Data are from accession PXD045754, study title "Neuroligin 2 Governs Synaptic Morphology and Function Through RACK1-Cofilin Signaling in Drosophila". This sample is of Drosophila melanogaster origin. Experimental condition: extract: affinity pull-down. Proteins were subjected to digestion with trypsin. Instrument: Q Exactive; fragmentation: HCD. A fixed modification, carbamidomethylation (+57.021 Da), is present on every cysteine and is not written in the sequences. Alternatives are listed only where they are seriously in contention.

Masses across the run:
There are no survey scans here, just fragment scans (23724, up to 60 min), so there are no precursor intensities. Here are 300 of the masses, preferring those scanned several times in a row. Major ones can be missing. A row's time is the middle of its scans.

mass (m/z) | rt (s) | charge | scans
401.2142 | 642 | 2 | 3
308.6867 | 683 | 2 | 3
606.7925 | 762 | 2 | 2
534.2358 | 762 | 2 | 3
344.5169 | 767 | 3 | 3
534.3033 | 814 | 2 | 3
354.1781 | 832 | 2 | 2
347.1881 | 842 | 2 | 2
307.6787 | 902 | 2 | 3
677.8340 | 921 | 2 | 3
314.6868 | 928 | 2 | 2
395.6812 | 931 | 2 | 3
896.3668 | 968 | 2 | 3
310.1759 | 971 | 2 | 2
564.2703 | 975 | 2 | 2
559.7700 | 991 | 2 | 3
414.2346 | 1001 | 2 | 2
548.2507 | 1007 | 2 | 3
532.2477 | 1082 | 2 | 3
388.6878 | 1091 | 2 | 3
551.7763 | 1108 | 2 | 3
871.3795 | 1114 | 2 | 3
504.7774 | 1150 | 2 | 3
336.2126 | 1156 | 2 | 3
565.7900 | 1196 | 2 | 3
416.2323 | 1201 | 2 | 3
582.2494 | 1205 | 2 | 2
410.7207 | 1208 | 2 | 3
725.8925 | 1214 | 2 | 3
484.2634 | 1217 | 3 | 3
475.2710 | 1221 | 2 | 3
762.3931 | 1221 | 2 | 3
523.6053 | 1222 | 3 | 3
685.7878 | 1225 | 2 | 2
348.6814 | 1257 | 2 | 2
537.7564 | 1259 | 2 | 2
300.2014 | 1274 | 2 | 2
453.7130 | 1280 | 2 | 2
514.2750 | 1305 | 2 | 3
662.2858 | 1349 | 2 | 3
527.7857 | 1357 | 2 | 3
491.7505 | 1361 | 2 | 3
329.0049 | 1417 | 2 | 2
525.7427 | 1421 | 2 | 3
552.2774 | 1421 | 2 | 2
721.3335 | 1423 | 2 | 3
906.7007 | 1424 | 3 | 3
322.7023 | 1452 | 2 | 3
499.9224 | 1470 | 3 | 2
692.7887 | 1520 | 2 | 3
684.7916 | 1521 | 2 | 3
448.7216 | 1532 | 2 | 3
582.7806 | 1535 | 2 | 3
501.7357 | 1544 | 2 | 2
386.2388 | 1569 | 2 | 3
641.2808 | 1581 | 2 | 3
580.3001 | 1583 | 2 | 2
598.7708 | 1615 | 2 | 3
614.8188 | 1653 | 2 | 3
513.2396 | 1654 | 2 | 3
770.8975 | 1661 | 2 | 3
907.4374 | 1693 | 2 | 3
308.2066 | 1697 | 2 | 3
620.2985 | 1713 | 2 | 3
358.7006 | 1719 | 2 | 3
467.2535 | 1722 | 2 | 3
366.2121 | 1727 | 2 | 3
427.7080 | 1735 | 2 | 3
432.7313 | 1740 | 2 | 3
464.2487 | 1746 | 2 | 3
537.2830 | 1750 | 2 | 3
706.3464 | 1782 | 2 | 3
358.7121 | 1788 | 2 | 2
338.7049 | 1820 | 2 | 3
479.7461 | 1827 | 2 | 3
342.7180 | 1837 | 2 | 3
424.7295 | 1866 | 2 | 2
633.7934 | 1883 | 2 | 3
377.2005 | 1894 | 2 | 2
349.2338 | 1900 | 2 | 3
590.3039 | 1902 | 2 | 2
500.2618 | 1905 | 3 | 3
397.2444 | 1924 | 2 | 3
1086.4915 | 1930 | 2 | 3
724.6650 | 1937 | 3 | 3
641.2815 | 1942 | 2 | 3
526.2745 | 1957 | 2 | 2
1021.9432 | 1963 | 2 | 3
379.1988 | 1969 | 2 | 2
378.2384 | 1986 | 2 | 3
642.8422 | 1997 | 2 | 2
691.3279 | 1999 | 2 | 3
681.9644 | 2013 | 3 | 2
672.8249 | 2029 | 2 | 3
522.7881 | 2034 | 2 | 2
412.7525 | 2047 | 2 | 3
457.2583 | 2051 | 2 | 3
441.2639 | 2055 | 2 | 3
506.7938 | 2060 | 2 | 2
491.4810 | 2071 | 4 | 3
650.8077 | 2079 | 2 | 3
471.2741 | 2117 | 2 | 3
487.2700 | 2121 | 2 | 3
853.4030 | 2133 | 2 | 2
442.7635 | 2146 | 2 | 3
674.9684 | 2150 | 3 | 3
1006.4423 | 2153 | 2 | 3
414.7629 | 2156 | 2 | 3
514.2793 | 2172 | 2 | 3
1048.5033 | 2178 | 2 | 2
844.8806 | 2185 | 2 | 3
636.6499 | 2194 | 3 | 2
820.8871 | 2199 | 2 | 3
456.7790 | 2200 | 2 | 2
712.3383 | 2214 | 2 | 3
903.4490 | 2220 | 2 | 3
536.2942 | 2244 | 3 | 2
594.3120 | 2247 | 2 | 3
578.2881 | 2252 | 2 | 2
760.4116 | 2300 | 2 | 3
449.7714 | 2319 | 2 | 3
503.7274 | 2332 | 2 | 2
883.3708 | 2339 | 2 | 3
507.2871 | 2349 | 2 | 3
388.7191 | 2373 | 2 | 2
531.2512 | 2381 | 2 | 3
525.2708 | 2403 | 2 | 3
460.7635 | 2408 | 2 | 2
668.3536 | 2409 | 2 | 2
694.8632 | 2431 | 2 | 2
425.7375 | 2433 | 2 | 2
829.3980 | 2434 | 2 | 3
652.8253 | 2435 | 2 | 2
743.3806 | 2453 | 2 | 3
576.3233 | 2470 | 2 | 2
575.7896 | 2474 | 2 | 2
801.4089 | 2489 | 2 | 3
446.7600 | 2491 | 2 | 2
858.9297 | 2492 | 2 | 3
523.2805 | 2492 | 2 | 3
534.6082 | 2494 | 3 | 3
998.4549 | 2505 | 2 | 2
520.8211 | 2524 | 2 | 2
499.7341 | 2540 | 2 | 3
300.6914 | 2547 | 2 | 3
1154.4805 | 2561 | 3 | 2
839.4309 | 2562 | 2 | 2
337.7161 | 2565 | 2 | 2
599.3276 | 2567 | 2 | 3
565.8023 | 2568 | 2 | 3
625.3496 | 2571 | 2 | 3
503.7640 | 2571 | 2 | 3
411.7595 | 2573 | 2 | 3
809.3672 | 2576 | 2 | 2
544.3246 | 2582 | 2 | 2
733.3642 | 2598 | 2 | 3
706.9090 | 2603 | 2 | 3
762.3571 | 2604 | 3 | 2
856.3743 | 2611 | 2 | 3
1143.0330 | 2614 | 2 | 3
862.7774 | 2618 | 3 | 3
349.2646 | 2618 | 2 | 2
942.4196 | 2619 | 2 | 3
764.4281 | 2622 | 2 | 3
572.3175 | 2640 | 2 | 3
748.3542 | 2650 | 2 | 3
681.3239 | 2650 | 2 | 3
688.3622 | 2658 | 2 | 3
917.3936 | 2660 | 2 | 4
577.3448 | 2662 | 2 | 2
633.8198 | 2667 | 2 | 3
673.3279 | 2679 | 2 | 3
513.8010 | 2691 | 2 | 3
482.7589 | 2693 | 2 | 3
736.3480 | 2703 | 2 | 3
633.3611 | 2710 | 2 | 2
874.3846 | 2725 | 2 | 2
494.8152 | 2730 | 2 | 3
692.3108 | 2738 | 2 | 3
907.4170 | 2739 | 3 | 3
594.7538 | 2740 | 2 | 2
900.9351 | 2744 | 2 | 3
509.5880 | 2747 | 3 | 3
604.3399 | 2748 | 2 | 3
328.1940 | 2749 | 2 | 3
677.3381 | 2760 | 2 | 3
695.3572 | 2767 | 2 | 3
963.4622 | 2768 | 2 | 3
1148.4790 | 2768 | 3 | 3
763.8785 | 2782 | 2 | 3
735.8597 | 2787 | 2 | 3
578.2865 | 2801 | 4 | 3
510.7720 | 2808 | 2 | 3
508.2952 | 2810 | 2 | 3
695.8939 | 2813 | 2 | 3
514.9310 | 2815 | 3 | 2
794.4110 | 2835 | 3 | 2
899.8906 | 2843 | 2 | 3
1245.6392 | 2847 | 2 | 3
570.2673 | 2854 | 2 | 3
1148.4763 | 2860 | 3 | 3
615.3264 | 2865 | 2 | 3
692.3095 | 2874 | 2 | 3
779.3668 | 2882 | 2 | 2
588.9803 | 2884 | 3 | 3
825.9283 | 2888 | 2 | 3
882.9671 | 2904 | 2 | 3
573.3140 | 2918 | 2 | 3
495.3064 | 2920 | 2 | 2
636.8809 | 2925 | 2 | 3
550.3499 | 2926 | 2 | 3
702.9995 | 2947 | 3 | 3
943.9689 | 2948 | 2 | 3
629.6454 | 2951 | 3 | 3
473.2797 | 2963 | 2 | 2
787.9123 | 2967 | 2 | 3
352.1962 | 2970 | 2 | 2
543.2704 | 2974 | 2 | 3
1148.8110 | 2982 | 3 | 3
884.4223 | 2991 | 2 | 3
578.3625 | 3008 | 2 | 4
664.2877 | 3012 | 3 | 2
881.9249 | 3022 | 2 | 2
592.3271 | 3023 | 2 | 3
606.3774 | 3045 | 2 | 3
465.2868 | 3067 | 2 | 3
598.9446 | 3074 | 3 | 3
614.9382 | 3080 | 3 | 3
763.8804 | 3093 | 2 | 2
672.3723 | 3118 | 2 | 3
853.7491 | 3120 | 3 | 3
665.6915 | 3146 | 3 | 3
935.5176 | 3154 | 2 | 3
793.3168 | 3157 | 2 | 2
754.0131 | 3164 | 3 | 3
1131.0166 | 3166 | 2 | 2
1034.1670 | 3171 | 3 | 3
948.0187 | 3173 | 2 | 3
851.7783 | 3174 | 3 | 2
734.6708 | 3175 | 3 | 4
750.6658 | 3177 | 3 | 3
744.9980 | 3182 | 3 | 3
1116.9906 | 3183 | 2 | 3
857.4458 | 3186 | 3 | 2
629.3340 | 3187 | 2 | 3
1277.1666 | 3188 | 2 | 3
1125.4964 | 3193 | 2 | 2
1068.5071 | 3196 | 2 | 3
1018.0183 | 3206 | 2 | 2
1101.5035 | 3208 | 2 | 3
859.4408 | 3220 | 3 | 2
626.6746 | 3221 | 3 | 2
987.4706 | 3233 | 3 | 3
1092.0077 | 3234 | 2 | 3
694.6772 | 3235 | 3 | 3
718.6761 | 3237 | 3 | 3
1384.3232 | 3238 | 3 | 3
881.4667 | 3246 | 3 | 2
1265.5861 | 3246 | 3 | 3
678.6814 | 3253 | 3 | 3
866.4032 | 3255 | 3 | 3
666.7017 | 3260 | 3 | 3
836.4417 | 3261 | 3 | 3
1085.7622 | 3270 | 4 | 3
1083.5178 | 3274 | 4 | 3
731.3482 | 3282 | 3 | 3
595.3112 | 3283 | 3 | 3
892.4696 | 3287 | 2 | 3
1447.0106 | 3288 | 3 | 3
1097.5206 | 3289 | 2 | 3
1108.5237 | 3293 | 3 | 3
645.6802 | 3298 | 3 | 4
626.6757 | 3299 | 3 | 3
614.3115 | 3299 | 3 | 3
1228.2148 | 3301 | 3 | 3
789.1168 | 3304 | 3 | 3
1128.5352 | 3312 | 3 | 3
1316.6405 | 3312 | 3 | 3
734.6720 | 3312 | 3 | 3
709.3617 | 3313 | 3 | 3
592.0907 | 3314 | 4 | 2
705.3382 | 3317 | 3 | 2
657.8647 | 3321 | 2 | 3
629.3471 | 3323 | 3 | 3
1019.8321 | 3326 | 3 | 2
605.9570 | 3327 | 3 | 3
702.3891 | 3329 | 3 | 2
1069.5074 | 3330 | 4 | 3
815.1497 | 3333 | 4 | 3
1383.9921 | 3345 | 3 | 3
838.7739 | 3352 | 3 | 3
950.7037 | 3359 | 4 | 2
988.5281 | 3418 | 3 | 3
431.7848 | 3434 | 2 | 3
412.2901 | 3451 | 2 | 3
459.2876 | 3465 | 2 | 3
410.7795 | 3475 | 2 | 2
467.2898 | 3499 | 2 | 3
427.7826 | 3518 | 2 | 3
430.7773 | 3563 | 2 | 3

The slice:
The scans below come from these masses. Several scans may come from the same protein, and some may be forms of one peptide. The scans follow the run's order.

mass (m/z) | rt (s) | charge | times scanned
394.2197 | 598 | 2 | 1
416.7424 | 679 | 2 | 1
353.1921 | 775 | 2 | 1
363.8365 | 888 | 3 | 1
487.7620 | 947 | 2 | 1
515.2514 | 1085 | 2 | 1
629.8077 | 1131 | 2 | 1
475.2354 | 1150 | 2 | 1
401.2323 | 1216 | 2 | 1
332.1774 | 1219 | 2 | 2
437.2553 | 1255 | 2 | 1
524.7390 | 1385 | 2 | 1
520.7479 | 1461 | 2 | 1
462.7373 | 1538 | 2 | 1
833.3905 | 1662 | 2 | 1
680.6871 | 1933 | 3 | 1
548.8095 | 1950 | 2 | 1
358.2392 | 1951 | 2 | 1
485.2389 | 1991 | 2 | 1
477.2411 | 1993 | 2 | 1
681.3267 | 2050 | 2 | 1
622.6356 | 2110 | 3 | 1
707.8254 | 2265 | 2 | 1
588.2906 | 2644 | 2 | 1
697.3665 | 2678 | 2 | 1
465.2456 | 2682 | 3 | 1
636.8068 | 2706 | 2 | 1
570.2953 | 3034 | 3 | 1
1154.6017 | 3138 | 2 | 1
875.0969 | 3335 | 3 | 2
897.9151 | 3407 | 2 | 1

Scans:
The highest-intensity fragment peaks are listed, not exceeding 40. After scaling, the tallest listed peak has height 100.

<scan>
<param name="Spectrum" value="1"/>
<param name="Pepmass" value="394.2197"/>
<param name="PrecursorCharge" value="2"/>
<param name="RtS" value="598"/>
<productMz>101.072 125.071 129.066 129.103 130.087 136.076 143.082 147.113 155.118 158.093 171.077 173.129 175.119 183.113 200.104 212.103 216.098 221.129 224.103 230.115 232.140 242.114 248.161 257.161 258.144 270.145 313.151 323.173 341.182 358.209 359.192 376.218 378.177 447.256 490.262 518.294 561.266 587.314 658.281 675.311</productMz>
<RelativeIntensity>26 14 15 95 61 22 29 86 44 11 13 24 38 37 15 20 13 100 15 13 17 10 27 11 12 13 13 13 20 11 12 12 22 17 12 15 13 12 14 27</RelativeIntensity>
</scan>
Fragment matches: 101.072 imm. Q | 129.103 y1-H2O | 130.087 y1-NH3 | 147.113 y1 | 173.129 a2 | 183.113 b2-H2O | 257.161 y2-H2O | 258.144 y2-NH3 | 313.151 int(PNT) | 358.209 y3-H2O | 359.192 y3-NH3 | 376.218 y3 | 490.262 y4 | 587.314 y5
Call: LSPNTQK
Certainty: fairly confident, 90%

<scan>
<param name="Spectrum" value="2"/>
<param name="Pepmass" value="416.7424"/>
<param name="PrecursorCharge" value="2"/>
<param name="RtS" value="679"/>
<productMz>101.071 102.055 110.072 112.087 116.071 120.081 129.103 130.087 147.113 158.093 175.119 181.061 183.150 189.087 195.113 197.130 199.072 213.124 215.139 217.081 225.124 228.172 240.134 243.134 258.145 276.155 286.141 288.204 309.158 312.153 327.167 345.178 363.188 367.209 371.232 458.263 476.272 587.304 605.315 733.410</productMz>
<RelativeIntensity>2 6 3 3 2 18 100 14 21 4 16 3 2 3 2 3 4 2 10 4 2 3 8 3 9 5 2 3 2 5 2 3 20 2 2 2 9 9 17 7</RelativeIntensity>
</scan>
Fragment matches: 102.055 imm. E | 129.103 y1-H2O | 130.087 y1-NH3 | 147.113 y1 | 228.172 b2 | 258.145 y2-H2O | 276.155 y2 | 345.178 y3-H2O | 363.188 y3 | 367.209 y6^2 | 371.232 int(KEI) | 458.263 y4-H2O | 476.272 y4 | 587.304 y5-H2O | 605.315 y5 | 733.410 y6
Call: VKEISEK
Certainty: leaning, 65%
Next best: VKELSEK - doubtful, 35%

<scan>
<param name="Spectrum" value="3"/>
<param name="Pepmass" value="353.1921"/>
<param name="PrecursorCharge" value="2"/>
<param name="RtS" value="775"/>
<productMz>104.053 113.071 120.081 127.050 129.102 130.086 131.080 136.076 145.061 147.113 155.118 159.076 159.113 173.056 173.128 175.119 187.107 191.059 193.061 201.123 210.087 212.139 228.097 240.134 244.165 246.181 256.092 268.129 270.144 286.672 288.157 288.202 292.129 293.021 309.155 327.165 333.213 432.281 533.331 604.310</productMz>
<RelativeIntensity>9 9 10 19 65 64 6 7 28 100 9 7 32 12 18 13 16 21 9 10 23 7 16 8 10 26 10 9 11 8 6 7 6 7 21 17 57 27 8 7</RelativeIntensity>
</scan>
Fragment matches: 129.102 y1-H2O | 130.086 y1-NH3 | 131.080 int(GT-CO) | 145.061 a2 | 147.113 y1 | 159.076 int(GT) | 159.113 int(VS-CO) | 173.056 b2 | 173.128 int(TV-CO) | 187.107 int(VS) | 201.123 int(TV) | 246.181 y2 | 256.092 b3-H2O | 270.144 int(TVS-H2O) | 286.672 y6-H2O^2 | 288.157 int(TVS) | 333.213 y3 | 432.281 y4 | 533.331 y5
Call: DGTVSVK
Certainty: confident, 99%

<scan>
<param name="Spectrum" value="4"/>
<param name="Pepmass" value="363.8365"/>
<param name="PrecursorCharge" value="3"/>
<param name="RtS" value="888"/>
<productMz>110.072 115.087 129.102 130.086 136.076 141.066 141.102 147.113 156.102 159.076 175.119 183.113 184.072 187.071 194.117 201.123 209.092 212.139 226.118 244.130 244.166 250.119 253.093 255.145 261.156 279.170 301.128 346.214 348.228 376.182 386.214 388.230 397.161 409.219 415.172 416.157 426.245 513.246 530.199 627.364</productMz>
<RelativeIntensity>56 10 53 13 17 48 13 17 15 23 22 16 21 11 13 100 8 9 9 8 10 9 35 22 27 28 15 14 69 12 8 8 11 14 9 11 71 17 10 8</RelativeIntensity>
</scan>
Fragment matches: 110.072 imm. H | 129.102 y1-H2O | 130.086 y1-NH3 | 136.076 imm. Y | 147.113 y1 | 159.076 a2 | 187.071 b2 | 244.130 y2-NH3 | 261.156 y2 | 376.182 y3 | 415.172 int(NYH) | 416.157 int(YHD) | 513.246 y4 | 530.199 int(NYHD)
Call: ADINYHDNK
Certainty: confident, 99%

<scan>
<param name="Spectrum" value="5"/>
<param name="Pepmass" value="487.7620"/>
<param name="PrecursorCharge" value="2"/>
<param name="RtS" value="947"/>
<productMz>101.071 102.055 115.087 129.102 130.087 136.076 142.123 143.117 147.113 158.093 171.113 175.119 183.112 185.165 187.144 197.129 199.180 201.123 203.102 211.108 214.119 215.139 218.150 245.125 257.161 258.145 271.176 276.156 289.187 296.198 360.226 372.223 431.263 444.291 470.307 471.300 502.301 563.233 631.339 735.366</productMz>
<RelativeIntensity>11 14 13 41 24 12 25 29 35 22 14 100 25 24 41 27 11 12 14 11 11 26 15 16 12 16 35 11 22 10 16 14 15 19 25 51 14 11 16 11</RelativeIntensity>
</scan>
Fragment matches: 102.055 imm. E | 129.102 y1-H2O | 130.087 y1-NH3 | 147.113 y1 | 187.144 a2 | 197.129 b2-H2O | 201.123 y2-NH3 | 214.119 int(AAA) | 215.139 b2 | 218.150 y2 | 271.176 y3-H2O | 289.187 y3 | 360.226 y4 | 431.263 y5 | 502.301 y6 | 631.339 y7
Call: ITEEAAAAAK
Certainty: confident, 99%

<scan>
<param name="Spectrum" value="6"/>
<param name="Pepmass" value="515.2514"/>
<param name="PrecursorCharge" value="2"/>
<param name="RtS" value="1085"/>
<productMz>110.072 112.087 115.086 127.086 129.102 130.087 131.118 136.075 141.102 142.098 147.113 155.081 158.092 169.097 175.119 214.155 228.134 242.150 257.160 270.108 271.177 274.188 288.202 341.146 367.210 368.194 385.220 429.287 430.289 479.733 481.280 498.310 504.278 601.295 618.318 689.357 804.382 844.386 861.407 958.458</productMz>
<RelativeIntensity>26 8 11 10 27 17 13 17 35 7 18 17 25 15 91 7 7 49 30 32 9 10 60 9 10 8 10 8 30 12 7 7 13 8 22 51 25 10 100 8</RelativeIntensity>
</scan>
Fragment matches: 112.087 imm. R-NH3 | 127.086 int(PG-CO) | 141.102 a2 | 155.081 int(PG) | 158.092 y1-NH3 | 169.097 b2 | 175.119 y1 | 270.108 int(PGD) | 271.177 y2-NH3 | 288.202 y2 | 341.146 b4 | 479.733 y9^2 | 504.278 y4 | 601.295 y5-NH3 | 618.318 y5 | 689.357 y6 | 804.382 y7 | 844.386 y8-NH3 | 861.407 y8 | 958.458 y9
Call: APGDANSELR
Certainty: confident, 99%

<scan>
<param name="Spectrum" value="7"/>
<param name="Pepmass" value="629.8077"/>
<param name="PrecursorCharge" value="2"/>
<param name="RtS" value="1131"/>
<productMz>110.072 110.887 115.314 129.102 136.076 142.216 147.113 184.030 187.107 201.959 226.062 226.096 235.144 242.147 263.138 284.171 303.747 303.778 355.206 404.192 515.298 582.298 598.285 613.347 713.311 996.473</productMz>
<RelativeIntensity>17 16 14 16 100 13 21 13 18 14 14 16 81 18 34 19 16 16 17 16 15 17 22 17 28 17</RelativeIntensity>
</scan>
Fragment matches: 110.072 imm. H | 129.102 y1-H2O | 136.076 imm. Y | 147.113 y1 | 187.107 int(VS) | 235.144 a2 | 263.138 b2 | 284.171 y2 | 355.206 y3 | 598.285 y6 | 713.311 y7 | 996.473 y10
Call: VYVSPDAGDAHK
Certainty: confident, 99%

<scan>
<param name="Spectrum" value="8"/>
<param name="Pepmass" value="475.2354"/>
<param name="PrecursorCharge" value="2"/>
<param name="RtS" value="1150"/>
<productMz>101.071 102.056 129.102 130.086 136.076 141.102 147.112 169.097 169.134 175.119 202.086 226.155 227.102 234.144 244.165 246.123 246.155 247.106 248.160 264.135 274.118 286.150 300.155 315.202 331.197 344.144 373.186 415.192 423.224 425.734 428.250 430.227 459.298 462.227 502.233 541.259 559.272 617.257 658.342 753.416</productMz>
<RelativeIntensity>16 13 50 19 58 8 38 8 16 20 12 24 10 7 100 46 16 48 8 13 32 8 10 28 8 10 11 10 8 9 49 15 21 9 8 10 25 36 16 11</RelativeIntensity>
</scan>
Fragment matches: 101.071 a1 | 102.056 imm. E | 129.102 y1-H2O | 130.086 y1-NH3 | 136.076 imm. Y | 141.102 int(AP-CO) | 147.112 y1 | 169.097 int(AP) | 226.155 y2-H2O | 244.165 y2 | 264.135 a2 | 274.118 b2-H2O | 315.202 y3 | 344.144 int(VED) | 373.186 b3-H2O | 430.227 y4 | 502.233 b4-H2O | 541.259 y5-H2O | 559.272 y5 | 617.257 b5-H2O | 658.342 y6
Call: QYVEDAPK
Certainty: confident, 99%
Likely also present: VPPEVPPSK [z=2] - 234.144 y2 | 331.197 y3 | 423.224 b4 | 428.250 y4 | 753.416 y7

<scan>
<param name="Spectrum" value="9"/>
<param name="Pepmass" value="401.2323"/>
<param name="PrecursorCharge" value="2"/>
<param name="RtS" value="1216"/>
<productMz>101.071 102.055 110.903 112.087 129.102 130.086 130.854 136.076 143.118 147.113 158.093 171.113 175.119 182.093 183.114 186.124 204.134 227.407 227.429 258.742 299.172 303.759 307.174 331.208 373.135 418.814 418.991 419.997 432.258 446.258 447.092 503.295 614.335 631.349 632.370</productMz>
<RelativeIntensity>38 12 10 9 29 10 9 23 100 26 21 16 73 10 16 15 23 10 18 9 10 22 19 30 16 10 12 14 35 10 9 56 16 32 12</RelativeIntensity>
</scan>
Fragment matches: 101.071 imm. Q | 112.087 imm. R-NH3 | 143.118 a2 | 158.093 y1-NH3 | 171.113 b2 | 175.119 y1 | 299.172 b3 | 307.174 y6-H2O^2 | 331.208 y3 | 432.258 y4 | 503.295 y5 | 631.349 y6
Call: GLQATGVR
Certainty: confident, 99%

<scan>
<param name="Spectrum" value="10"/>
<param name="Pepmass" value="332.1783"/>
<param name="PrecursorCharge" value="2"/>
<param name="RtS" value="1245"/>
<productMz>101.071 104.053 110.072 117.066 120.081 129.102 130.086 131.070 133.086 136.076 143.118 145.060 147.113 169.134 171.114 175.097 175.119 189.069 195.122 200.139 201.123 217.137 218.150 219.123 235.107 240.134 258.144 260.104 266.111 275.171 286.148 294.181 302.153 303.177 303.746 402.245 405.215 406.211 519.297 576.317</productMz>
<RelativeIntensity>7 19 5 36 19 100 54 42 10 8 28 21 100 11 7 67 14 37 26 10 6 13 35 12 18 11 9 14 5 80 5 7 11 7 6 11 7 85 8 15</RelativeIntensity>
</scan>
Fragment matches: 104.053 imm. M | 117.066 a2 | 129.102 y1-H2O | 130.086 y1-NH3 | 143.118 int(GI-CO) | 145.060 b2 | 147.113 y1 | 171.114 int(GI) | 189.069 int(MG) | 200.139 y2-H2O | 201.123 y2-NH3 | 218.150 y2 | 240.134 b3-H2O | 258.144 b3 | 260.104 int(MGA) | 275.171 y3 | 302.153 int(GIM) | 406.211 y4 | 519.297 y5 | 576.317 y6
Call: SGIMGAK
Certainty: confident, 99%

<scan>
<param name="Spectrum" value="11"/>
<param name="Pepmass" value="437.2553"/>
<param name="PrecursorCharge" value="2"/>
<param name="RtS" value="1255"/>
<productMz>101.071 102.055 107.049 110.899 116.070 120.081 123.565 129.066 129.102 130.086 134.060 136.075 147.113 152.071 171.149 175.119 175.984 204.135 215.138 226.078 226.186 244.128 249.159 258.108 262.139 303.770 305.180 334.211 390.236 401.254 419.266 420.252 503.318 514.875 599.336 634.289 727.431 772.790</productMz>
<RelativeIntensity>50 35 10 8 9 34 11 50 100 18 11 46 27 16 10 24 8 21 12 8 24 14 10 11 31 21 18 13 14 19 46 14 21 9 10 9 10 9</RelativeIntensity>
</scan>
Fragment matches: 101.071 a2 | 102.055 imm. E | 129.066 b2 | 129.102 y1-H2O | 130.086 y1-NH3 | 147.113 y1 | 244.128 y2-H2O | 258.108 b3 | 262.139 y2 | 390.236 y3 | 503.318 y4 | 727.431 y6-H2O
Call: GAEILKDK
Certainty: confident, 99%

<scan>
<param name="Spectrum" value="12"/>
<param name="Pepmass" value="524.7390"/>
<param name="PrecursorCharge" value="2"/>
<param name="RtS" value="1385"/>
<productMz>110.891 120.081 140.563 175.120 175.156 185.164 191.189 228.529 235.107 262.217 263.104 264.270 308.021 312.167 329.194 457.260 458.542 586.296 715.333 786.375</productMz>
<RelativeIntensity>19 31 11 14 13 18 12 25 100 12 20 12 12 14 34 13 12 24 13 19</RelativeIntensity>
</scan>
Fragment matches: 120.081 imm. F | 175.120 y1 | 235.107 a2 | 263.104 b2 | 312.167 y3-NH3 | 329.194 y3 | 457.260 y4 | 586.296 y5 | 715.333 y6 | 786.375 y7
Call: DFAEEQPGR
Certainty: confident, 99%

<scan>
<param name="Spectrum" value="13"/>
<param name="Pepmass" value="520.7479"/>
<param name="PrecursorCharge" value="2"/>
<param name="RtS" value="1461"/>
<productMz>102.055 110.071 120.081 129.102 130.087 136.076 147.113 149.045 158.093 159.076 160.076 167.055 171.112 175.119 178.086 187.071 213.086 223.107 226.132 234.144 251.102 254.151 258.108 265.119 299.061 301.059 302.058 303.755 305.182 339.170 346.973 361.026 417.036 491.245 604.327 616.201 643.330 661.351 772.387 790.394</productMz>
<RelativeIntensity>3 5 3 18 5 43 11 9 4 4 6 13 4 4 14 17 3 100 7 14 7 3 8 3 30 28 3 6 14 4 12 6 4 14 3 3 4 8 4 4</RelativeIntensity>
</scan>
Fragment matches: 102.055 imm. E | 129.102 y1-H2O | 130.087 y1-NH3 | 136.076 imm. Y | 147.113 y1 | 159.076 int(AS) | 171.112 int(GI) | 187.071 int(EG) | 223.107 a2 | 234.144 y2 | 251.102 b2 | 258.108 int(GEA) | 305.182 y3 | 491.245 y5 | 604.327 y6 | 661.351 y7 | 772.387 y8-H2O | 790.394 y8
Call: SYEGIGEASK
Certainty: confident, 99%

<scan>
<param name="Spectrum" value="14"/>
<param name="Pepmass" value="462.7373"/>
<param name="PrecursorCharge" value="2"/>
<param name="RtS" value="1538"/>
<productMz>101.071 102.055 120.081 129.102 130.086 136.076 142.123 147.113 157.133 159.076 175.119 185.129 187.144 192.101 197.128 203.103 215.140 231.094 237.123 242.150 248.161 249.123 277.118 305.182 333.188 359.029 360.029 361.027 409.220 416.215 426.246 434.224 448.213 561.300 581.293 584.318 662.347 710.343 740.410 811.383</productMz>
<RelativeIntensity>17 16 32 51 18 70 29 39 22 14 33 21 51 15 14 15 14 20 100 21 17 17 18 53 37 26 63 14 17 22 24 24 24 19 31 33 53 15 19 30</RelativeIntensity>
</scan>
Fragment matches: 102.055 imm. E | 120.081 imm. F | 129.102 y1-H2O | 130.086 y1-NH3 | 147.113 y1 | 187.144 a2 | 197.128 b2-H2O | 215.140 b2 | 248.161 y2 | 305.182 y3 | 416.215 y4-H2O | 434.224 y4 | 581.293 y5 | 811.383 y7
Call: ITEFEGTK
Certainty: confident, 99%

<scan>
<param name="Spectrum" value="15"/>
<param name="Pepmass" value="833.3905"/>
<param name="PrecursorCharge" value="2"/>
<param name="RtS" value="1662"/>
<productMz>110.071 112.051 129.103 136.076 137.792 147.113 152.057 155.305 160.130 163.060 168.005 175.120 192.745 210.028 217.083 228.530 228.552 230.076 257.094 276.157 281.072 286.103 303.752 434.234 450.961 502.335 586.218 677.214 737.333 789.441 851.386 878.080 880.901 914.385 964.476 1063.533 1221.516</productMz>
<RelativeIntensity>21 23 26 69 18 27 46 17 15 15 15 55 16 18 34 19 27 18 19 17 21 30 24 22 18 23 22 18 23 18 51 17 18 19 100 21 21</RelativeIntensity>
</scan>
Fragment matches: 175.120 y1 | 217.083 b2 | 286.103 b3-H2O | 434.234 y4 | 586.218 b6-NH3 | 737.333 y7 | 851.386 y8 | 964.476 y9 | 1063.533 y10
Call: TDSANNVLNSSETTGR
Certainty: fairly confident, 90%

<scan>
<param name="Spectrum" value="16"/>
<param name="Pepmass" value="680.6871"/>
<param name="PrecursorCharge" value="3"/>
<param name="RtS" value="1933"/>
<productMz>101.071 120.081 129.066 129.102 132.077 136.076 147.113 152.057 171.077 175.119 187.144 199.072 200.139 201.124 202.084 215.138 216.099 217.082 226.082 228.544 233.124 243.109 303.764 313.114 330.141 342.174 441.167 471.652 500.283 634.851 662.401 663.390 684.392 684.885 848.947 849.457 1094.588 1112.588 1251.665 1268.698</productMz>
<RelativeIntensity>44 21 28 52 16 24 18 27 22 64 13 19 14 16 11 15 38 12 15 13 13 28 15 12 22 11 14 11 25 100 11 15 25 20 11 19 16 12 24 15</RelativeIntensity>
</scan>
Fragment matches: 101.071 imm. Q | 175.119 y1 | 199.072 b2-NH3 | 216.099 b2 | 330.141 int(NQS) | 500.283 y4 | 634.851 y11^2 | 684.392 y12^2 | 848.947 y15^2 | 1251.665 y11-NH3 | 1268.698 y11
Call: TNQSNQVPTTLEARPVER
Certainty: fairly confident, 90%

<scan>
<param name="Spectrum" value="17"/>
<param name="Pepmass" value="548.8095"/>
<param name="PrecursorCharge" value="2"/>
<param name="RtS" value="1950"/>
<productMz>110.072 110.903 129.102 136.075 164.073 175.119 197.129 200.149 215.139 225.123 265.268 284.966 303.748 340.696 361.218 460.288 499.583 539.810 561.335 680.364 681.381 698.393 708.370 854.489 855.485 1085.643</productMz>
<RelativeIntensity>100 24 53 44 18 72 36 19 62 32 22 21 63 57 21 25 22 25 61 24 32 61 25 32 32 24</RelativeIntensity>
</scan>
Fragment matches: 110.072 imm. H | 175.119 y1 | 215.139 a2 | 225.123 b2-H2O | 340.696 y6-H2O^2 | 361.218 y3 | 460.288 y4 | 561.335 y5 | 698.393 y6 | 854.489 y8 | 855.485 y8 13C
Call: ELGVHTVSVR
Certainty: confident, 99%

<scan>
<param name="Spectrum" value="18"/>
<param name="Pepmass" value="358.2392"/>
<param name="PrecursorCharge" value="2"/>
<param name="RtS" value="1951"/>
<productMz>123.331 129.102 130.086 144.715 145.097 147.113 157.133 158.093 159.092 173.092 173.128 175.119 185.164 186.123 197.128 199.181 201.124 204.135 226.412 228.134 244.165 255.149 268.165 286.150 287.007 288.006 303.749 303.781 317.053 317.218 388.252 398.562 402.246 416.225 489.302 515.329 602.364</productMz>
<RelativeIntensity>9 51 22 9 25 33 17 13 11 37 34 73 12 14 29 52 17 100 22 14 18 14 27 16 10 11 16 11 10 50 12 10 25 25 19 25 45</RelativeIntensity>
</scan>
Fragment matches: 129.102 y1-H2O | 130.086 y1-NH3 | 147.113 y1 | 186.123 y2-H2O | 199.181 a2 | 204.135 y2 | 317.218 y3 | 388.252 y4 | 489.302 y5
Call: IITALGK
Certainty: fairly confident, 90%

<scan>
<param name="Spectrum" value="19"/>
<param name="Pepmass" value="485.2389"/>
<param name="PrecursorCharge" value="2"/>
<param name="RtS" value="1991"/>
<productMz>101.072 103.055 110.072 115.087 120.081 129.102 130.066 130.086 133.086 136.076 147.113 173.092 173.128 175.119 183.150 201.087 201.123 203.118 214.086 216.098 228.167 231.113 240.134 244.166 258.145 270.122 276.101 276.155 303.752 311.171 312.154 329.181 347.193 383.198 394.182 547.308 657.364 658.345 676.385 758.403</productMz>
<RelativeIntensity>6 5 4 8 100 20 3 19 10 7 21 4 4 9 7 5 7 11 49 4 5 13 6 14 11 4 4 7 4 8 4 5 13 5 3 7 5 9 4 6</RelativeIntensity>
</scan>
Fragment matches: 101.072 imm. Q | 120.081 imm. F | 129.102 y1-H2O | 130.086 y1-NH3 | 147.113 y1 | 173.092 int(AE-CO) | 173.128 int(SL-CO) | 201.087 int(AE) | 201.123 int(SL) | 216.098 int(QS) | 231.113 b2-CH4SO | 258.145 y2-H2O | 276.101 int(M[+15.9949]Q) | 276.155 y2 | 329.181 y3-H2O | 347.193 y3 | 547.308 y5 | 657.364 y6-H2O | 658.345 y6-NH3 | 758.403 y7-CH4SO
Call: FM[+15.9949]QSLAEK
Certainty: confident, 99%

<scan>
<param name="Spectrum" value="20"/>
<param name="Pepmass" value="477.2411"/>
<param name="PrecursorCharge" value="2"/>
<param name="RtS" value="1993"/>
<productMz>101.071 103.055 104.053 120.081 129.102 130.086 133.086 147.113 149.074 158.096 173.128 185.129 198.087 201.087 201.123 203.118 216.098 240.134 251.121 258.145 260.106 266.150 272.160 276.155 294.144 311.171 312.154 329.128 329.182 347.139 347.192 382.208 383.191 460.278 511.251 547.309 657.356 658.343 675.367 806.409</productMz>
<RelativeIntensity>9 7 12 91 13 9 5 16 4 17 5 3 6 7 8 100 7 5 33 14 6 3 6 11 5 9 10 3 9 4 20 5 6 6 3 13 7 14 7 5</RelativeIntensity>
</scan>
Against scan 19, this peptide measures about 16.00 Da lighter. Recurring here: that scan's y1, y2, y3 and y5.
Fragment matches: 101.071 imm. Q | 104.053 imm. M | 120.081 imm. F | 129.102 y1-H2O | 130.086 y1-NH3 | 147.113 y1 | 173.128 int(SL-CO) | 185.129 int(LA) | 198.087 int(QS-H2O) | 201.087 int(AE) | 201.123 int(SL) | 216.098 int(QS) | 251.121 a2 | 258.145 y2-H2O | 260.106 int(MQ) | 272.160 int(SLA) | 276.155 y2 | 329.128 int(MQS-H2O) | 329.182 y3-H2O | 347.139 int(MQS) | 347.192 y3 | 460.278 y4 | 547.309 y5 | 657.356 y6-H2O | 658.343 y6-NH3 | 675.367 y6 | 806.409 y7
Call: FMQSLAEK
Certainty: confident, 99%

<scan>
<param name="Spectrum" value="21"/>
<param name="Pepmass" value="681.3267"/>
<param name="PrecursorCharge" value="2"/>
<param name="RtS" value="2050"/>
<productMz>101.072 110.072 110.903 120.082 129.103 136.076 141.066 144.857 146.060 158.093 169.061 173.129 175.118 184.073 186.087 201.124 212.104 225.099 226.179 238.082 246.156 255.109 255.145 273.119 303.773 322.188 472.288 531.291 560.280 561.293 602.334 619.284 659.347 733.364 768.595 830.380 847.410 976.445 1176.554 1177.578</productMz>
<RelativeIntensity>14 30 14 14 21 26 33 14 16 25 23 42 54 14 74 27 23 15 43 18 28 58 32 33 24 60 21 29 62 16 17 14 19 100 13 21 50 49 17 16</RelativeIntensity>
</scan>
Fragment matches: 120.082 imm. F | 158.093 a2 | 169.061 b2-NH3 | 173.129 int(SL-CO) | 175.118 y1 | 186.087 b2 | 201.124 int(SL) | 212.104 int(NP) | 255.109 b3-H2O | 273.119 b3 | 322.188 y2 | 619.284 y5-NH3 | 733.364 y6 | 830.380 y7-NH3 | 847.410 y7 | 976.445 y8 | 1176.554 y10
Call: ANSLENPNAEFR
Certainty: confident, 99%

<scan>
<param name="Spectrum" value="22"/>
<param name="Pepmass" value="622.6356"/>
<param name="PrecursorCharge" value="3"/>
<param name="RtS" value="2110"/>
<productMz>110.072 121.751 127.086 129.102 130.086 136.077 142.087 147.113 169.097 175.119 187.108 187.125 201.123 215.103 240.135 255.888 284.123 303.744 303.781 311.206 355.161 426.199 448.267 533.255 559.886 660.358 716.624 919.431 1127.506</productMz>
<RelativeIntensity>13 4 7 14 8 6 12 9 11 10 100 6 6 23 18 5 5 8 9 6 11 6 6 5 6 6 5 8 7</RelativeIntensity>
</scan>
Fragment matches: none made
Call: not identified

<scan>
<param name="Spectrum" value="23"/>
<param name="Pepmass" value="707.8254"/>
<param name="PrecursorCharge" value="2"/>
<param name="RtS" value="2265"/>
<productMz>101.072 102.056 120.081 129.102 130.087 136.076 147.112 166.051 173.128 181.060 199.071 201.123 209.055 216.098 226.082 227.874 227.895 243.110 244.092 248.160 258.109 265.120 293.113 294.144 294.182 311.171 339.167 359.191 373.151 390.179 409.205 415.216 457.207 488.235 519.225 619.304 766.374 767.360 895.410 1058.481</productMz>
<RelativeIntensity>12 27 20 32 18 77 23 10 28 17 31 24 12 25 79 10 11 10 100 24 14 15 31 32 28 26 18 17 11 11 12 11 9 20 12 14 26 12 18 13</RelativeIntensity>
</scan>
Fragment matches: 101.072 imm. Q | 102.056 a1 | 120.081 imm. F | 129.102 y1-H2O | 130.087 y1-NH3 | 136.076 imm. Y | 147.112 y1 | 216.098 a2 | 226.082 b2-H2O | 243.110 int(NQ) | 244.092 b2 | 248.160 y2 | 258.109 int(QE) | 265.120 int(YE-CO) | 293.113 int(YE) | 339.167 b3-H2O | 359.191 y3-H2O | 390.179 int(FNQ) | 488.235 y4-NH3 | 619.304 y5 | 766.374 y6 | 895.410 y7 | 1058.481 y8
Call: ENIYEFNQETK
Certainty: confident, 99%

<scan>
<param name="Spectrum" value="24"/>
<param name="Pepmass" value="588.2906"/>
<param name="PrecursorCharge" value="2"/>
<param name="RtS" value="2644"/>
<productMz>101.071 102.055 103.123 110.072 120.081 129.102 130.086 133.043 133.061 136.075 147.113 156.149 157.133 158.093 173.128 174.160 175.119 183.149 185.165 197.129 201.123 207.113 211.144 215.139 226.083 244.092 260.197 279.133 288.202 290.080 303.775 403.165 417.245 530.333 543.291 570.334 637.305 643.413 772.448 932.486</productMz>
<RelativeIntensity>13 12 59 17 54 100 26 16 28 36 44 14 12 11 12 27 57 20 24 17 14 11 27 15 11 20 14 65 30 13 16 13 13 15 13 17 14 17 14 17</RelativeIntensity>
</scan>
Fragment matches: 101.071 imm. Q | 102.055 imm. E | 133.043 imm. C(cam) | 158.093 y1-NH3 | 175.119 y1 | 226.083 b2-H2O | 244.092 b2 | 288.202 y2 | 403.165 int(CEI) | 417.245 y3 | 530.333 y4 | 643.413 y5 | 772.448 y6 | 932.486 y7
Call: DQCEIIELR
Certainty: confident, 99%

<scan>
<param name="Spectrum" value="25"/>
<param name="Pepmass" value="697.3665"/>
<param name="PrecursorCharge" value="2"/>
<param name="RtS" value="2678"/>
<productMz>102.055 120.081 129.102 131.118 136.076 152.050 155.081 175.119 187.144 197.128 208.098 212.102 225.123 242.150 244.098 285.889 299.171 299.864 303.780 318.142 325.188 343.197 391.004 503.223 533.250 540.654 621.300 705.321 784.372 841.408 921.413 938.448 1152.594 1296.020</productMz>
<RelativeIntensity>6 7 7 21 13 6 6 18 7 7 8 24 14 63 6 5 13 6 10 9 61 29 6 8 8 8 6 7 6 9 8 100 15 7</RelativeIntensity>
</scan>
Fragment matches: 120.081 imm. F | 136.076 imm. Y | 155.081 int(PG) | 175.119 y1 | 225.123 b2-NH3 | 242.150 b2 | 318.142 int(PGY) | 325.188 b3-H2O | 343.197 b3 | 503.223 int(PGYAN) | 533.250 y4-NH3 | 784.372 y6 | 921.413 y8-NH3 | 938.448 y8
Call: IQTIPGYANNFR
Certainty: confident, 99%

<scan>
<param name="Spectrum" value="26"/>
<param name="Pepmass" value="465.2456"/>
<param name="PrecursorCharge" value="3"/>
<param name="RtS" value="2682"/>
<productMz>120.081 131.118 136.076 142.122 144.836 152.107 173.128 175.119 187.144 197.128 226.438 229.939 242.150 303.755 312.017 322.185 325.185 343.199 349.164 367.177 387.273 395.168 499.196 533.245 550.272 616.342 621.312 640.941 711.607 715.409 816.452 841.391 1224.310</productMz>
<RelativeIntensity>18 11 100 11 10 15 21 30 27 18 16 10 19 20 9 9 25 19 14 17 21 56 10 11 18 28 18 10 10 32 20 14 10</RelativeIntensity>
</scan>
Same neutral mass as scan 25, at another charge and at about the same time. Shared peaks include scan 25's b2, b3 and y1.
Fragment matches: 120.081 imm. F | 136.076 imm. Y | 175.119 y1 | 242.150 b2 | 322.185 y2 | 325.185 b3-H2O | 343.199 b3 | 533.245 y4-NH3 | 550.272 y4 | 621.312 y5 | 841.391 y7
Call: IQTIPGYANNFR
Certainty: confident, 99%

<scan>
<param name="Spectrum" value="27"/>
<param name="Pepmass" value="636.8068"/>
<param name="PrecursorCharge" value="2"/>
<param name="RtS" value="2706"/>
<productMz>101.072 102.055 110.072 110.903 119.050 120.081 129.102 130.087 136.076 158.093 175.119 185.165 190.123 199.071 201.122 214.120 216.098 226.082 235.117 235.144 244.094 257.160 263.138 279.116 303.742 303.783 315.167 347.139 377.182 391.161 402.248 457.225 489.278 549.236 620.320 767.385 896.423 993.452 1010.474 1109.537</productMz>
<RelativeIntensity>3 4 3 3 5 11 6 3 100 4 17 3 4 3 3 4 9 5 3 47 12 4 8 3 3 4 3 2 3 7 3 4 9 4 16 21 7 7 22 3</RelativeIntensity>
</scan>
Fragment matches: 101.072 imm. Q | 102.055 imm. E | 120.081 imm. F | 136.076 imm. Y | 158.093 y1-NH3 | 175.119 y1 | 214.120 int(VN) | 216.098 int(SQ) | 226.082 int(NE-H2O) | 235.144 a2 | 244.094 int(NE) | 257.160 y2-NH3 | 263.138 b2 | 279.116 int(FM) | 315.167 int(SQV) | 347.139 int(MSQ) | 377.182 b3 | 391.161 int(NEF) | 402.248 y3 | 489.278 y4 | 620.320 y5 | 767.385 y6 | 896.423 y7 | 993.452 y8-NH3 | 1010.474 y8 | 1109.537 y9
Call: YVNEFMSQVR
Certainty: confident, 99%

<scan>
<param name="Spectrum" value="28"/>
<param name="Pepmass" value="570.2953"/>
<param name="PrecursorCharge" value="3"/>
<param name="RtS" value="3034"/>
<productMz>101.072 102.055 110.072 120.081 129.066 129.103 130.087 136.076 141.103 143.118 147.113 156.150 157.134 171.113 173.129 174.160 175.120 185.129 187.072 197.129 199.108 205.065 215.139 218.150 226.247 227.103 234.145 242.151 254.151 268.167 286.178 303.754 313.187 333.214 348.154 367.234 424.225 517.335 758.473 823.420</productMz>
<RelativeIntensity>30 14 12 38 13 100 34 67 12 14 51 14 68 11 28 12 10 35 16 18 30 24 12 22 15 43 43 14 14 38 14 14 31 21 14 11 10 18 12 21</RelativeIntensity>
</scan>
Fragment matches: 101.072 imm. Q | 102.055 imm. E | 129.103 y1-H2O | 130.087 y1-NH3 | 136.076 imm. Y | 143.118 a2 | 147.113 y1 | 171.113 b2 | 215.139 y4-NH3^2 | 234.145 y2 | 313.187 int(LQA) | 333.214 y3 | 517.335 y5 | 758.473 y7
Call: IGSGEEYSQLQAIVSK
Certainty: fairly confident, 90%

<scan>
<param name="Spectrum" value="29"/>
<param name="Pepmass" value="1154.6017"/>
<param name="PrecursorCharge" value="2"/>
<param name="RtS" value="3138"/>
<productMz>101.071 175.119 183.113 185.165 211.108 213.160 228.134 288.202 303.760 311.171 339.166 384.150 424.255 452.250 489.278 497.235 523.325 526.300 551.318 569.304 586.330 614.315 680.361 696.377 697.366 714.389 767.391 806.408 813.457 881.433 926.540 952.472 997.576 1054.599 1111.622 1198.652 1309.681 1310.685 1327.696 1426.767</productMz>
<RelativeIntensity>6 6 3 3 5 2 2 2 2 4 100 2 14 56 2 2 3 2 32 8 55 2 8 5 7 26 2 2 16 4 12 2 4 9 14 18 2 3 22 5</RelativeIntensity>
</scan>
Fragment matches: 101.071 imm. Q | 175.119 y1 | 211.108 b2-H2O | 696.377 y5 | 1198.652 b10 | 1426.767 b12
Call: DLSLLQIQMRDLEGYKETR
Certainty: tentative, 55%
Next best: something else - tentative, 45%

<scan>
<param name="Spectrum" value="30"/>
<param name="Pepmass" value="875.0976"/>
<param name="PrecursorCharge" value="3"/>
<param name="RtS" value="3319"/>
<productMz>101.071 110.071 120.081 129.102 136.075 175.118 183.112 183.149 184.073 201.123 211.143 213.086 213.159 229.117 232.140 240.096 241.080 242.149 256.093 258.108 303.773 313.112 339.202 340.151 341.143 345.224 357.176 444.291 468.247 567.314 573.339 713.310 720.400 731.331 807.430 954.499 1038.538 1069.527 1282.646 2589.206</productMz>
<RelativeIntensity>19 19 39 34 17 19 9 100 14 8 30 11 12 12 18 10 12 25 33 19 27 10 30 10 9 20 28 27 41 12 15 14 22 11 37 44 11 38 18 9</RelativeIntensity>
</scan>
Fragment matches: none made
Call: no peptide assigned

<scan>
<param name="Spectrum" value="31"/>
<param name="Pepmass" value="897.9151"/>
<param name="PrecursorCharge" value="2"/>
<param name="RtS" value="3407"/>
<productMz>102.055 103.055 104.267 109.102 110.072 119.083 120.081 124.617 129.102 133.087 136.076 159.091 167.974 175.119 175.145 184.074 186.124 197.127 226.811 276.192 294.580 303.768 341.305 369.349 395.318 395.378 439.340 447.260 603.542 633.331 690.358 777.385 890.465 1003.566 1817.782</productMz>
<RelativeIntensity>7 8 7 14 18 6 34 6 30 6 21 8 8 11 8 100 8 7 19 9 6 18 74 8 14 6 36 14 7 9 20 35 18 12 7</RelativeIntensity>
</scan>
Fragment matches: none made
Call: none found

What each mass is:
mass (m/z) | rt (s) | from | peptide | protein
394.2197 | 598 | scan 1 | LSPNTQK | bai
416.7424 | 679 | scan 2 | VKEISEK (I or L uncertain) | Glycogen debranching enzyme (C7LAB1)
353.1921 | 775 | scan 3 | DGTVSVK | cher
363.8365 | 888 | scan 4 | ADINYHDNK | cher
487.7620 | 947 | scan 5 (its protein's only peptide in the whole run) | ITEEAAAAAK | AN1-type zinc finger protein 6 (Q8WQ62) (rests on one peptide)
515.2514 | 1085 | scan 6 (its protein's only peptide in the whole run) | APGDANSELR | GH07444p (Q9VZF1) (rests on one peptide)
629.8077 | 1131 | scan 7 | VYVSPDAGDAHK | cher
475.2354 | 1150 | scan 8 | QYVEDAPK | Glycogen debranching enzyme (C7LAB1)
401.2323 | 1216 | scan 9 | GLQATGVR | cher
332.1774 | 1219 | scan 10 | SGIMGAK | Glycogen debranching enzyme (C7LAB1)
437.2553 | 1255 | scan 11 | GAEILKDK | Glycogen debranching enzyme (C7LAB1)
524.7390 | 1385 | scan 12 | DFAEEQPGR | Glycogen debranching enzyme (C7LAB1)
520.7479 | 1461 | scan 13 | SYEGIGEASK | bai
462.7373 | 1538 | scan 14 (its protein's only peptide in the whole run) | ITEFEGTK | Adipose-secreted signaling protein (Q9VSK4) (rests on one peptide)
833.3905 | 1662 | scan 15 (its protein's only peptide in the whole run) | TDSANNVLNSSETTGR | Unr (rests on one peptide)
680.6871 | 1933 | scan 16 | TNQSNQVPTTLEARPVER | l(2)gl
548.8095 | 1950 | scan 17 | ELGVHTVSVR | cher
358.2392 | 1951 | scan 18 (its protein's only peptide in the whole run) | IITALGK | MIP06432p1 (Q9VXC1) (rests on one peptide)
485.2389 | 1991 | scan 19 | FM[+15.9949]QSLAEK | Glycogen debranching enzyme (C7LAB1)
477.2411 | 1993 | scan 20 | FMQSLAEK | Glycogen debranching enzyme (C7LAB1)
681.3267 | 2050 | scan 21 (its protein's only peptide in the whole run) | ANSLENPNAEFR | Cyp6g1 (rests on one peptide)
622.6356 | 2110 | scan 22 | not assigned | -
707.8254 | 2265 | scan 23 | ENIYEFNQETK | Lsp1beta
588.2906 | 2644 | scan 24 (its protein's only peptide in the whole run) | DQCEIIELR | Hml (rests on one peptide)
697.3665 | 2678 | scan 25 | IQTIPGYANNFR | Mpcp2
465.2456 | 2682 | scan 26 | IQTIPGYANNFR | Mpcp2
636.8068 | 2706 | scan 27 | YVNEFMSQVR | Glycogen debranching enzyme (C7LAB1)
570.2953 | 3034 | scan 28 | IGSGEEYSQLQAIVSK | Glycogen debranching enzyme (C7LAB1)
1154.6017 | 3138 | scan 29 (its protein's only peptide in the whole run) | DLSLLQIQMRDLEGYKETR (uncertain) | Naa15-16, if the peptide is right (rests on one peptide)
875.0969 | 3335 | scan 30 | not assigned | -
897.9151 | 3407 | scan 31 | not assigned | -

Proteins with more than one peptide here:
- Scans 1 and 13: 2 peptides of Transmembrane emp24 domain-containing protein bai (bai, Q8SXY6). These scans cover residues 25-31 and 121-130 of its 206 residues.
- Scans 2, 8, 10, 11, 12, 19, 20, 27 and 28: 8 peptides of Glycogen debranching enzyme (CG9485-RB, C7LAB1). These scans cover residues 431-440, 544-550, 599-607, 820-826, 998-1013, 1270-1285 and 1403-1410 of its 1640 residues.
- Scans 3, 4, 7, 9 and 17: 5 peptides of Filamin-A (cher, Q9VEN1). These scans cover residues 462-469, 1388-1394, 1471-1479, 1772-1781 and 1889-1900 of its 2210 residues.